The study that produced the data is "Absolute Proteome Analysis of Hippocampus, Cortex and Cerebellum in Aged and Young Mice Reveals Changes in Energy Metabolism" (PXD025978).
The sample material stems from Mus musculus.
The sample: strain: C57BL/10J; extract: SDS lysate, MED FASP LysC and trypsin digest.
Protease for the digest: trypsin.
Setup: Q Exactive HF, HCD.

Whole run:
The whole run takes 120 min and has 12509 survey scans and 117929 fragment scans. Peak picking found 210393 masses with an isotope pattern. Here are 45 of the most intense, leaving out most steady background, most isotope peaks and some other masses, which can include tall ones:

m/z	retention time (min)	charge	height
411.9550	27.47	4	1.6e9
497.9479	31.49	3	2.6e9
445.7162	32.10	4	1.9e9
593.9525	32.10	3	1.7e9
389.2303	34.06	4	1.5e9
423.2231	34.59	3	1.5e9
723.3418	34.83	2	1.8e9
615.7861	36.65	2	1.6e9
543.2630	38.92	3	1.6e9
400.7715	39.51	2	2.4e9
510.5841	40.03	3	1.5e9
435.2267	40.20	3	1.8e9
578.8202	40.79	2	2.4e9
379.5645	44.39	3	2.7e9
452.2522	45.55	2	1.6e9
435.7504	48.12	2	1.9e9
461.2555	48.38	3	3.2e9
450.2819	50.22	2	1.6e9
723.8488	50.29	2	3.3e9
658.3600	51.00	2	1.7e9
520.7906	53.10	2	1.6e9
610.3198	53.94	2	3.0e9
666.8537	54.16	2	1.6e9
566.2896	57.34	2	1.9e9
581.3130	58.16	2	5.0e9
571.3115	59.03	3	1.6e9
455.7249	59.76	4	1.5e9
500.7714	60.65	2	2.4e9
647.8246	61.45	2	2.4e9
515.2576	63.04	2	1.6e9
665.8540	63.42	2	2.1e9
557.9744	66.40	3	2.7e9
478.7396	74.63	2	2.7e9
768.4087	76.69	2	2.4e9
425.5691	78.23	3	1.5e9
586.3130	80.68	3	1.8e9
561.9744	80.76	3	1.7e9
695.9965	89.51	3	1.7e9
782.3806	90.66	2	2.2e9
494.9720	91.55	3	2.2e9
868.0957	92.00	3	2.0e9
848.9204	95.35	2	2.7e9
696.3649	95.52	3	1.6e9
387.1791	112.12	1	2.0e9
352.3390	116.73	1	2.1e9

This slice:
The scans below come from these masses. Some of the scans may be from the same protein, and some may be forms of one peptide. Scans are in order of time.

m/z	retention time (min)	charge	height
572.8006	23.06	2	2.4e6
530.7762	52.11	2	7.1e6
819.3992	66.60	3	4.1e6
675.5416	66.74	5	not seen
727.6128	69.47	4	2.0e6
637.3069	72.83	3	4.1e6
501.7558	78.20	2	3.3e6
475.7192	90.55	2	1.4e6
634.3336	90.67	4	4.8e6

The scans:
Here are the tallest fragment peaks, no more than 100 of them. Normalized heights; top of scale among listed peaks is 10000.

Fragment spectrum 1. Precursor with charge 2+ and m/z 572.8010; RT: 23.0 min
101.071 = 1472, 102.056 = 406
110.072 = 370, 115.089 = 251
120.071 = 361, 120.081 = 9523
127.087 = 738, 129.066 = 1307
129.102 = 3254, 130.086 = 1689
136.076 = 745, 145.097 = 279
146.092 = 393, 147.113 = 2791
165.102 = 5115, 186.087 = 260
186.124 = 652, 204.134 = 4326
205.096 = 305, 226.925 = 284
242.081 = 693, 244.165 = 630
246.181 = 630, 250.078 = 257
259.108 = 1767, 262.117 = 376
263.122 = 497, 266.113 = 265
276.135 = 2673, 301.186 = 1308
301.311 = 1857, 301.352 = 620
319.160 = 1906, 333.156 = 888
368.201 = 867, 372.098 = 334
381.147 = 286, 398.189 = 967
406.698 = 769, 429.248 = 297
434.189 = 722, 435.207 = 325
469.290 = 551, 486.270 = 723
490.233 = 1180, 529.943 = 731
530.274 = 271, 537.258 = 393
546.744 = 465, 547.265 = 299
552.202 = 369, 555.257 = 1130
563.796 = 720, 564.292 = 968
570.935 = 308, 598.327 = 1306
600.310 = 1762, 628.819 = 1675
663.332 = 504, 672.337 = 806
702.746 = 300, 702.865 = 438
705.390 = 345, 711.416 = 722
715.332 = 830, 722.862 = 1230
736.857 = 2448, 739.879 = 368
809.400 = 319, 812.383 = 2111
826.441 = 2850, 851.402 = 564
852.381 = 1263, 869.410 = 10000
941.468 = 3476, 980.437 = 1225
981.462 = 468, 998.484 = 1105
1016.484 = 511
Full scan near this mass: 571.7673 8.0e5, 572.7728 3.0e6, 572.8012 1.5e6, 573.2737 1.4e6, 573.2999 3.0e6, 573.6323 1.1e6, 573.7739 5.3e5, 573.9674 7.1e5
Rank 1: RLAQELDDGK - 99%
Fragment annotation: 204.134: y2, 941.468: b8, 129.102: y1-H2O, 826.441: b7, 147.113: y1, 319.160: y3, 130.086: y1-NH3, 101.071: imm Q, 598.327: b5, 998.484: b9, 564.292: prec-NH3++, 434.189: y4, 711.416: b6, 563.796: prec-H2O++, 186.124: y2-H2O, 469.290: b4, 981.462: b9-NH3, 102.056: imm E, 547.265: y5
Likely also present: FQGPDNGQGPK (2+), giving 244.165: y2, 276.135: b2, 301.186: y3, 333.156: b3, 429.248: y4, 486.270: y5, 600.310: y6, 715.332: y7, 869.410: y9

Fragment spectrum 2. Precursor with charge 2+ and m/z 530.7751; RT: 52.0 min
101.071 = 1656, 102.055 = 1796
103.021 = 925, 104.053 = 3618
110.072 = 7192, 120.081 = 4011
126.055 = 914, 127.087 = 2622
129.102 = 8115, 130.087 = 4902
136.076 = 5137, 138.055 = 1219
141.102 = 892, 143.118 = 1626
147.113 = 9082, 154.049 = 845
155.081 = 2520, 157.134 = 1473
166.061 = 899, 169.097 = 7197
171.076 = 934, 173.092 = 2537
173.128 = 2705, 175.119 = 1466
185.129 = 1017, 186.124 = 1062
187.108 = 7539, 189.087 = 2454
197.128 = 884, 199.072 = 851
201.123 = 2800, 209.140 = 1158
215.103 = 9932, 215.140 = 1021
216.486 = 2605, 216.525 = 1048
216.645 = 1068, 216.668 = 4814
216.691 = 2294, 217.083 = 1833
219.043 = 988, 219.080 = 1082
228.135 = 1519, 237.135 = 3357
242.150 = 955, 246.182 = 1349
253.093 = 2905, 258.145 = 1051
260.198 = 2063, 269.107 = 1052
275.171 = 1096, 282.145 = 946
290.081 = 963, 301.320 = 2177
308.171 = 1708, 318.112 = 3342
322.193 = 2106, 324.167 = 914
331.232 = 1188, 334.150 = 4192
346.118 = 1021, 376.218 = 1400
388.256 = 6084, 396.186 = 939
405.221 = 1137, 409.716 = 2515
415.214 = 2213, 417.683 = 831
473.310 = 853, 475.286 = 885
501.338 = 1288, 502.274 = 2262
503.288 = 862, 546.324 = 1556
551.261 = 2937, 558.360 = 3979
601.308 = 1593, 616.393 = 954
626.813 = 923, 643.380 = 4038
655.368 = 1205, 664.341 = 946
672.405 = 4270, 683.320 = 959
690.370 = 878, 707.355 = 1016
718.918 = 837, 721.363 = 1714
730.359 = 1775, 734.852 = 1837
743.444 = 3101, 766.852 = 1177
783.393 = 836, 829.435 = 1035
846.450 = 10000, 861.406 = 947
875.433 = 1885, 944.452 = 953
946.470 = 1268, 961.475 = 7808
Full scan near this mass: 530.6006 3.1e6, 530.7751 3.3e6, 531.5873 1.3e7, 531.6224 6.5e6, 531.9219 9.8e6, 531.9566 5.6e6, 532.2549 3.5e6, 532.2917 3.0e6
Rank 1: VDCANGIGALK - 99%
Fragment annotation: 846.450: y9, 215.103: b2, 147.113: y1, 129.102: y1-H2O, 961.475: y10, 187.108: a2, 388.256: y4, 130.087: y1-NH3, 672.405: y7, 558.360: y6, 318.112: b3, 743.444: y8, 415.214: y9-NH3++, 260.198: y2, 228.135: int GIG, 501.338: y5, 331.232: y3, 346.118: int CANG, 290.081: int DCA, 242.150: int IGA, 944.452: y10-NH3
Likely also present: MSESLDTADPAVTGAK (3+), giving 219.080: b2, 275.171: y3, 376.218: y4, 475.286: y5, 546.324: y6, 643.380: y7

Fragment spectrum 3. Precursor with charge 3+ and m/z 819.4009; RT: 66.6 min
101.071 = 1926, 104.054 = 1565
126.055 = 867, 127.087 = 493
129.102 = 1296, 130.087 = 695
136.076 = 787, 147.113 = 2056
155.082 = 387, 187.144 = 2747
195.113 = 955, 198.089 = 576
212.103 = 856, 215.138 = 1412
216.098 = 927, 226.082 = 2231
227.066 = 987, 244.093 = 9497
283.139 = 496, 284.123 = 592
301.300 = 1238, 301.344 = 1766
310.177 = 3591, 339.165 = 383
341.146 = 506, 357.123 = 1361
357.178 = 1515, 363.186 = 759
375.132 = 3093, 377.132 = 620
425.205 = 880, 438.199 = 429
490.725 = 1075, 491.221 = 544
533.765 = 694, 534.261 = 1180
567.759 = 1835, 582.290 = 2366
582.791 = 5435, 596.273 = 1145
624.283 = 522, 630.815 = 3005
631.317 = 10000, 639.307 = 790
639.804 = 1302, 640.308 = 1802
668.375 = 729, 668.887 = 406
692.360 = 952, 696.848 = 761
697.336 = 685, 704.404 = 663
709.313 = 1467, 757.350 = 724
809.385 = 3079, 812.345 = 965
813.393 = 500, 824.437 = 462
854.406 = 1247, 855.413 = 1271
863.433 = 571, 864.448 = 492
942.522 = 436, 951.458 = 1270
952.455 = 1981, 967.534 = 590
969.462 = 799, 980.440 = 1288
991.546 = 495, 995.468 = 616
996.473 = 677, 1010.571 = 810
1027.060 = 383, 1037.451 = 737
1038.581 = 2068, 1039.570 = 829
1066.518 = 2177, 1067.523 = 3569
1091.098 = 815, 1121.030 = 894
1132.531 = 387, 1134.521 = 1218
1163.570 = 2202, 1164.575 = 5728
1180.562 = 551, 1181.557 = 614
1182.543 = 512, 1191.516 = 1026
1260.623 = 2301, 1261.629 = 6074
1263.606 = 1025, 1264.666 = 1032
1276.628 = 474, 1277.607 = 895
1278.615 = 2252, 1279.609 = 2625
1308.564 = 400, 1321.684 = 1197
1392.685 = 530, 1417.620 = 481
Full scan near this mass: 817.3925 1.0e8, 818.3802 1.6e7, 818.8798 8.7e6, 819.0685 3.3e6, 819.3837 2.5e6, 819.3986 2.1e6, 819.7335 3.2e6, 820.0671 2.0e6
Rank 1: TLAQVRSPNAPEGPGPAGMAATCMK at M+1 - 90%
Fragment annotation: 187.144: a2, 1038.581: b10, 147.113: y1, 101.071: imm Q, 567.759: y12++, 104.054: imm M, 709.313: y15++, 215.138: b2, 129.102: y1-H2O, 980.440: y10, 1134.521: y12, 1321.684: b13, 596.273: y13++, 490.725: y10++, 1264.666: b12, 1191.516: y13, 812.345: y8, 1121.030: y23++, 1010.571: a10, 1037.451: y11, 130.087: y1-NH3, 967.534: b9, 624.283: y6, 813.393: prec-NH3+++, 1417.620: y15

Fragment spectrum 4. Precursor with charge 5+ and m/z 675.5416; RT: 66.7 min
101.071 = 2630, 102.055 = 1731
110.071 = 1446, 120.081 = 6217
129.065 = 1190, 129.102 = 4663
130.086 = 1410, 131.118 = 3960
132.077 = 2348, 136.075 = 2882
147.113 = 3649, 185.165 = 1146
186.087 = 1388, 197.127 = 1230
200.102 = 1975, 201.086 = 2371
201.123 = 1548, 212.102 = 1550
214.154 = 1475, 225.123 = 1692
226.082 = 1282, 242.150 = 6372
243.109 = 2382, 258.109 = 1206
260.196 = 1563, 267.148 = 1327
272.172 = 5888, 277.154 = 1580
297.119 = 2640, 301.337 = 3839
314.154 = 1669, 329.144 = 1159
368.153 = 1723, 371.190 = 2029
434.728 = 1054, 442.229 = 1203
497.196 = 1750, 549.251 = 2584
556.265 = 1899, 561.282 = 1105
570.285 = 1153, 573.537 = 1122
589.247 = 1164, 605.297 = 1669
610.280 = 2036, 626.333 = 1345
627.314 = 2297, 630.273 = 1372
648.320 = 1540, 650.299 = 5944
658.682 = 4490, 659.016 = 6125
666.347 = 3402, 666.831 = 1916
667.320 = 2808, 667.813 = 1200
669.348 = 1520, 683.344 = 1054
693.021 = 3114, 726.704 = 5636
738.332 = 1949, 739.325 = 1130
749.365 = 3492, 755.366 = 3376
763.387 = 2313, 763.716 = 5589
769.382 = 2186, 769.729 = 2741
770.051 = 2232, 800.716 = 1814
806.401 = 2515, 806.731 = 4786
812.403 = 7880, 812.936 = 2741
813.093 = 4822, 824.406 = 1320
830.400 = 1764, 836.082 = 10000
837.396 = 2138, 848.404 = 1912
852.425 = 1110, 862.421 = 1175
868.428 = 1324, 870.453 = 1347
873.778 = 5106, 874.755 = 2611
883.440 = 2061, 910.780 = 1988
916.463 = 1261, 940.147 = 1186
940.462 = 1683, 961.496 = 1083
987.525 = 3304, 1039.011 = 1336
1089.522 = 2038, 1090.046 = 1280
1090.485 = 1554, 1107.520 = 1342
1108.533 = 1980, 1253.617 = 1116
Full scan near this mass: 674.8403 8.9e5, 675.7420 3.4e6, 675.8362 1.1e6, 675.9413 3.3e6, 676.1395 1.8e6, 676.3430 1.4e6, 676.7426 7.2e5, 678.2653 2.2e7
Rank 1: LQEANAQLAEQTCPHDLEMTPVQRRIEPR - 99%
Fragment annotation: 836.082: y21+++, 812.403: y20+++, 242.150: b2, 659.016: y16+++ isotope, 272.172: y2, 726.704: y18+++, 873.778: y22+++, 658.682: y16+++, 755.366: b7, 987.525: y16++, 693.021: y17+++, 101.071: imm Q, 627.314: b6, 769.382: y19+++, 610.280: b6-NH3, 371.190: b3, 738.332: b7-NH3, 556.265: b5, 102.055: imm E, 225.123: b2-NH3, 214.154: a2, 110.071: imm H, 870.453: y14++, 626.333: y15+++, 1039.011: y17++, 916.463: y23+++, 442.229: b4, 940.147: y24+++, 329.144: int QEA, 1253.617: y21++

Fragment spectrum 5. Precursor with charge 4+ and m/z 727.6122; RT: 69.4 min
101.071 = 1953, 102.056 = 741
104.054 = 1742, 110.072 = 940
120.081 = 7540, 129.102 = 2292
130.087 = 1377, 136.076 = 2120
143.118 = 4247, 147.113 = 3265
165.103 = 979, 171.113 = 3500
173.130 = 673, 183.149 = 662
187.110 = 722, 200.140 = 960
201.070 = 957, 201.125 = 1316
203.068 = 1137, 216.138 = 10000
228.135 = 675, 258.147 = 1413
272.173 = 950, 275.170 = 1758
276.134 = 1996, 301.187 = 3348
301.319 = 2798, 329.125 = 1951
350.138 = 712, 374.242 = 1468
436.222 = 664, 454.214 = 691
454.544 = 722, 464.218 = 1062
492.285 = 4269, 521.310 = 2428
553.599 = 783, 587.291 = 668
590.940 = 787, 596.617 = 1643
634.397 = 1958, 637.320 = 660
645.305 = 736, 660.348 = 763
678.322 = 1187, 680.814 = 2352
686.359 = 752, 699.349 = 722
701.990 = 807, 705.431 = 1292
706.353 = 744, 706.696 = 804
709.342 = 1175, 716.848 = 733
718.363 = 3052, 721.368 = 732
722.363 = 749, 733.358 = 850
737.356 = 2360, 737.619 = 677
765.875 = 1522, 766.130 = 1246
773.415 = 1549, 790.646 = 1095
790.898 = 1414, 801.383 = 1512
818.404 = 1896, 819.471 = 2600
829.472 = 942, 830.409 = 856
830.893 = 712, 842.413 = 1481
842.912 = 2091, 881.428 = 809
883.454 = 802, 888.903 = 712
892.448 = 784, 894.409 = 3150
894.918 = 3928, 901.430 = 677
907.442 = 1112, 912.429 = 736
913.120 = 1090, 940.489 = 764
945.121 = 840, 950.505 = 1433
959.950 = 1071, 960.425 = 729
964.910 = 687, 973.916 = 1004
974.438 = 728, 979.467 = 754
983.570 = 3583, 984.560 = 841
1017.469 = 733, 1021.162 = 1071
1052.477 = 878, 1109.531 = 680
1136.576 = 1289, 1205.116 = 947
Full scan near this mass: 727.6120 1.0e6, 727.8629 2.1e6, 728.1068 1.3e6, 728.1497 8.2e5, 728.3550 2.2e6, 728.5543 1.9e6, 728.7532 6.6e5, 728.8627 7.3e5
Rank 1: VAPCQPEGAHRQQGALQGEMNALFVQK - 90%
Fragment annotation: 120.081: imm F, 143.118: a2, 171.113: b2, 147.113: y1, 819.471: y7, 521.310: y4, 129.102: y1-H2O, 634.397: y5, 101.071: imm Q, 329.125: int PCQ, 275.170: y2, 104.054: imm M, 765.875: b15++, 374.242: y3, 950.505: y8, 258.147: y2-NH3, 130.087: y1-NH3, 705.431: y6, 1136.576: y10, 913.120: y25+++, 1205.116: y22++, 110.072: imm H, 979.467: b19++, 102.056: imm E

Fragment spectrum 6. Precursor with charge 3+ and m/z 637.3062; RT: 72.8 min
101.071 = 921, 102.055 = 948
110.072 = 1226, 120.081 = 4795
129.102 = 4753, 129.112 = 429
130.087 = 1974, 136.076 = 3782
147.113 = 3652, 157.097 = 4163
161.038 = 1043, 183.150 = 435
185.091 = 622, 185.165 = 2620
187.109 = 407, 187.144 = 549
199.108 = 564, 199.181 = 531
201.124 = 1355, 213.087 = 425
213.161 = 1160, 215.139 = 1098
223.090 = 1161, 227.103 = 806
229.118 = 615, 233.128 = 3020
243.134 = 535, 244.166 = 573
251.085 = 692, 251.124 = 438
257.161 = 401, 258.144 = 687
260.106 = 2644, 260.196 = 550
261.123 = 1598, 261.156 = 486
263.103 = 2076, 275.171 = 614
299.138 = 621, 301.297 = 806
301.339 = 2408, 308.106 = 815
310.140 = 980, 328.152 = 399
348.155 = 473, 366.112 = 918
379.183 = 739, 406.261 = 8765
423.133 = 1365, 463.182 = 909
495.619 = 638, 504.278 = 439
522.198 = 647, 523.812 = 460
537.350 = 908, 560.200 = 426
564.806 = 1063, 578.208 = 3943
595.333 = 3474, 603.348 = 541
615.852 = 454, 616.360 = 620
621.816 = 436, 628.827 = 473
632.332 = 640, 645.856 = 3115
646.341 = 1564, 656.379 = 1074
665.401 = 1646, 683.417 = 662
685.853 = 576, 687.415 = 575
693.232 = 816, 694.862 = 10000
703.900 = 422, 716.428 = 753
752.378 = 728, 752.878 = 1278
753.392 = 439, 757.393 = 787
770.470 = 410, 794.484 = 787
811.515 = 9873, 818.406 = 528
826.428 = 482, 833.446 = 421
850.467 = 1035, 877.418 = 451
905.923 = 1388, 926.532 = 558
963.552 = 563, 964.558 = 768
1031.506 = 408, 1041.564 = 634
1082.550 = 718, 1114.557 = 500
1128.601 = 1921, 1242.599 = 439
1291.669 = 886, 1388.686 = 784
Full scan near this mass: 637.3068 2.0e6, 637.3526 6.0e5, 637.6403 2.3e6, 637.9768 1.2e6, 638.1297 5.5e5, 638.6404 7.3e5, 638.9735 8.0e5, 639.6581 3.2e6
Rank 1: VGCFDPYSDDPRLGIQK - 99%
Fragment annotation: 694.862: y12++, 811.515: y7, 406.261: y7++, 120.081: imm F, 129.102: a2, 157.097: b2, 578.208: int PYSDD, 136.076: imm Y, 147.113: y1, 233.128: int PY-CO, 260.106: b3, 263.103: int FD, 130.087: y1-NH3, 1128.601: y10, 261.123: int PY, 646.341: y11++, 905.923: y16++, 423.133: int GCFD, 752.878: y13++ isotope, 223.090: int CF-CO, 564.806: y10++, 161.038: int GC, 101.071: imm Q, 366.112: int CFD, 463.182: int DPYS, 537.350: int PRLGI, 1291.669: y11, 308.106: int GCF, 794.484: y7-NH3, 752.378: y13++, 251.085: int CF, 258.144: y2-NH3, 522.198: b5, 1041.564: y9, 185.091: int DP-CO, 275.171: y2, 685.853: y12-H2O++, 926.532: y8, 348.155: int PYS, 877.418: y15++, 129.112: imm R, 213.087: int DP, 257.161: y2-H2O

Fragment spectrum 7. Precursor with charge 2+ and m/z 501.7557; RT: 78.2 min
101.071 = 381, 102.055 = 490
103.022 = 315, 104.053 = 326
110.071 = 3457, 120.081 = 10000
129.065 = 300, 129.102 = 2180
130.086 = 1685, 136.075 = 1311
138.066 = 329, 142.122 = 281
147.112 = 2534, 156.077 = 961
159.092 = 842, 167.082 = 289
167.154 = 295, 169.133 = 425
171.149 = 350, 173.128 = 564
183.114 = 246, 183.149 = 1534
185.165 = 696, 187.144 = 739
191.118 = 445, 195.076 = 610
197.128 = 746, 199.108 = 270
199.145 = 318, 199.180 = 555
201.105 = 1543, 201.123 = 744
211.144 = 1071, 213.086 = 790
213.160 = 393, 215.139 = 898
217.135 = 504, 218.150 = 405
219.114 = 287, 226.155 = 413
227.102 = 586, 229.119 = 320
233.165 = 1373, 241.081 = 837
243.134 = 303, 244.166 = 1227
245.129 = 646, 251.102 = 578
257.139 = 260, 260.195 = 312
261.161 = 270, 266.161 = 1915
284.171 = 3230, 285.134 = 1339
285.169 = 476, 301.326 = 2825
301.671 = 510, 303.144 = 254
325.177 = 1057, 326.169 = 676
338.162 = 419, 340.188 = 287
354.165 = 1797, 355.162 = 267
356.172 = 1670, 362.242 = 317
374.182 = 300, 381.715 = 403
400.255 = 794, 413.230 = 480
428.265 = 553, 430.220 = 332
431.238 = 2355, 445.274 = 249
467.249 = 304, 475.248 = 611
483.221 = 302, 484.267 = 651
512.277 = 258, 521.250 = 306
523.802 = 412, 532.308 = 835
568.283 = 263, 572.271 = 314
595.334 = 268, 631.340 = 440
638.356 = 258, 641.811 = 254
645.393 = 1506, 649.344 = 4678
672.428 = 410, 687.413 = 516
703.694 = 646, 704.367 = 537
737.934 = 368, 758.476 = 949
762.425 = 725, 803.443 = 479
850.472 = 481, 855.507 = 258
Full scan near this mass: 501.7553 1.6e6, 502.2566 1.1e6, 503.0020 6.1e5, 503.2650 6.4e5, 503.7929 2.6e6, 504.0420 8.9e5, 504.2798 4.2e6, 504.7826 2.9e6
Rank 1: [-17.0265]-QELFAFHK - 99%
Fragment annotation: 120.081: imm F, 649.344: y5, 110.071: imm H, 284.171: y2, 147.112: y1, 431.238: y3, 129.102: y1-H2O, 266.161: y2-H2O, 354.165: b3, 130.086: y1-NH3, 356.172: int AFH, 233.165: int LF-CO, 285.134: int FH, 325.177: y5++, 215.139: int EL-CO, 241.081: b2, 213.086: a2, 762.425: y6, 326.169: a3, 484.267: y4-H2O, 102.055: imm E, 413.230: y3-H2O, 191.118: int FA-CO, 381.715: y6++, 101.071: imm Q, 572.271: b5, 243.134: int EL, 483.221: b4-H2O, 219.114: int FA, 261.161: int LF, 257.139: int FH-CO
Likely also present: FPILSANIK (2+), giving 245.129: b2, 260.195: y2, 445.274: y4, 532.308: y5, 645.393: y6, 758.476: y7

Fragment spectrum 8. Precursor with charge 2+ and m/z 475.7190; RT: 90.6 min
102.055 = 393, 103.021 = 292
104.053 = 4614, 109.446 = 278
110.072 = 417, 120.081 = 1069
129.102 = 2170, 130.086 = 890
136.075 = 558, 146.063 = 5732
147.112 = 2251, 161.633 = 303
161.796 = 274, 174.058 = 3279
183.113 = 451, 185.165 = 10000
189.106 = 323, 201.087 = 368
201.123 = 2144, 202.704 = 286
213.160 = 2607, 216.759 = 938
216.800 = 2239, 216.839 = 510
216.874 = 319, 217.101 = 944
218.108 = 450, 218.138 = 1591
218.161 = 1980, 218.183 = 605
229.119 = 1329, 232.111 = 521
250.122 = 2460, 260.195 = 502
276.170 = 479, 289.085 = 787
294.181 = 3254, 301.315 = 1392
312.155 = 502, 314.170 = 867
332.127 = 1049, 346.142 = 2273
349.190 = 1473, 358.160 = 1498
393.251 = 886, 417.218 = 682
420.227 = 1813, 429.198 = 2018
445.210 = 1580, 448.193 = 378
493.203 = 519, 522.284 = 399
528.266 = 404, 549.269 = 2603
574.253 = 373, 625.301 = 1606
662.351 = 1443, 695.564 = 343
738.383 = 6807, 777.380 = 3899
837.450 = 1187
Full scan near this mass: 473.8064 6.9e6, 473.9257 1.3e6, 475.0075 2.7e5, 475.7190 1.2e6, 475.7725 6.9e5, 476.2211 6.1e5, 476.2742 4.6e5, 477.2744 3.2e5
Rank 1: [+42.0106]-MDLEAVCK - 99%
Fragment annotation: 146.063: a1, 104.053: imm M, 777.380: y7, 174.058: b1, 549.269: y5, 250.122: y2, 147.112: y1, 129.102: y1-H2O, 429.198: int DLEA, 420.227: y4, 358.160: int DLE, 349.190: y3, 662.351: y6, 130.086: y1-NH3, 314.170: int LEA, 289.085: b2, 232.111: y2-H2O, 102.055: imm E
Likely also present: LVLCEVFK (2+), giving 213.160: b2, 294.181: y2, 393.251: y3, 625.301: y5, 738.383: y6, 837.450: y7

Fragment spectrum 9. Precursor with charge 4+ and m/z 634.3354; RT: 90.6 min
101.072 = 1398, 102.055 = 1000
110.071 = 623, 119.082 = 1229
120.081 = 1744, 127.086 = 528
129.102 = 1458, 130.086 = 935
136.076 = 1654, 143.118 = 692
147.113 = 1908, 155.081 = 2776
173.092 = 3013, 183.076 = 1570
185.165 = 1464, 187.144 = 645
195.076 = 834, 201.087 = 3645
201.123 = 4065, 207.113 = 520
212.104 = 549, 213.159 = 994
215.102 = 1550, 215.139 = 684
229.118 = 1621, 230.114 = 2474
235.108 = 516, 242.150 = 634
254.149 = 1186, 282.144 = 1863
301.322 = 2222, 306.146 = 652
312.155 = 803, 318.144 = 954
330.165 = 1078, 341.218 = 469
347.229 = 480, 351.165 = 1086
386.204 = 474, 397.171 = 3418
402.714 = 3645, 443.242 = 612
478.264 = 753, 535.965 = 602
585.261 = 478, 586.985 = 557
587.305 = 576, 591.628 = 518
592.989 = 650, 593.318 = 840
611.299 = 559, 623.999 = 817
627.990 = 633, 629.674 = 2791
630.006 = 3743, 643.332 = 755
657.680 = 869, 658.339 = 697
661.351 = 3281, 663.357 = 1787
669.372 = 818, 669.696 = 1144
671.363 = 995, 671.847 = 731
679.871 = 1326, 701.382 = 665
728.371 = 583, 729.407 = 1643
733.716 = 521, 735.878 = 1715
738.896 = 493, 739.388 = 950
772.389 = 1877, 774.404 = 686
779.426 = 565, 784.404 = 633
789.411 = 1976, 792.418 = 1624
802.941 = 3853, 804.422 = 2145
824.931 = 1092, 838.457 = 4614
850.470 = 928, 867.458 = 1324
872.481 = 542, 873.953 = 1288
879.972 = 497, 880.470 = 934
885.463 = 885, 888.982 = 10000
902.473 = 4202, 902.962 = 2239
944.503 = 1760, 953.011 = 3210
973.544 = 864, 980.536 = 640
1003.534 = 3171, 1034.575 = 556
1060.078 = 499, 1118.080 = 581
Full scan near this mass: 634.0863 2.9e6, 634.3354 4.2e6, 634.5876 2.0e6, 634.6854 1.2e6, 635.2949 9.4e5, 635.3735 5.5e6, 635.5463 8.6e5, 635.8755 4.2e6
Rank 1: EAVDLTQTAFVVIARDTRPSSEK at M+1 - 99%
Fragment annotation: 888.982: y16++, 838.457: y15++, 201.123: int DL-CO, 802.941: y14++, 201.087: b2, 402.714: y7++, 397.171: b4-H2O, 953.011: y17++, 1003.534: y18++, 173.092: a2, 230.114: int TQ, 804.422: y7, 147.113: y1, 282.144: b3-H2O, 944.503: y17-NH3++, 120.081: imm F, 729.407: y13++, 229.118: int DL, 183.076: b2-H2O, 215.102: int VD, 185.165: int VI-CO, 129.102: y1-H2O, 101.072: imm Q, 679.871: y12++, 330.165: int DLT, 102.055: a1, 671.363: y12-NH3++, 213.159: int VI, 130.086: y1-NH3, 880.470: y16-NH3++, 312.155: int DLT-H2O, 215.139: int LT, 592.989: y16+++, 187.144: int LT-CO, 611.299: b6-H2O, 212.104: int TQ-H2O, 1060.078: y19++, 879.972: y16-H2O++

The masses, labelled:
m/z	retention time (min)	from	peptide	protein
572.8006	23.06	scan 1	RLAQELDDGK	Pgm3
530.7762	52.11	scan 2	VDCANGIGALK	Pgm3
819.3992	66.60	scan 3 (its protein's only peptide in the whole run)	TLAQVRSPNAPEGPGPAGMAATCMK at M+1	Plch2 (or a close relative) (rests on one peptide)
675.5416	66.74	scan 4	LQEANAQLAEQTCPHDLEMTPVQRRIEPR	Llgl1
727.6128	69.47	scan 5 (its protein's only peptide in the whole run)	VAPCQPEGAHRQQGALQGEMNALFVQK	Plch2 (or a close relative) (rests on one peptide)
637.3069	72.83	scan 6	VGCFDPYSDDPRLGIQK	Llgl1
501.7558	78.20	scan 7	[-17.0265]-QELFAFHK	Llgl1
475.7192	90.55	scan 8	[+42.0106]-MDLEAVCK	Pgm3
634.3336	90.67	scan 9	EAVDLTQTAFVVIARDTRPSSEK at M+1	Pgm3

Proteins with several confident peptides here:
- Scans 1, 2, 8 and 9: 4 peptides of Phosphoacetylglucosamine mutase (Pgm3, Q9CYR6). These scans cover residues 1-8, 113-135, 210-220 and 389-398 of its 542 residues.
- Scans 3 and 5: 2 peptides of Isoform 2 of 1-phosphatidylinositol 4,5-bisphosphate phosphodiesterase eta-2 (Plch2, A2AP18-2). These scans cover residues 1080-1104 and 1196-1222 of its 1238 residues. Each could also come from a close relative.
- Scans 4, 6 and 7: 3 peptides of Lethal(2) giant larvae protein homolog 1 (Llgl1, Q80Y17). These scans cover residues 20-27, 502-518 and 684-712 of its 1036 residues.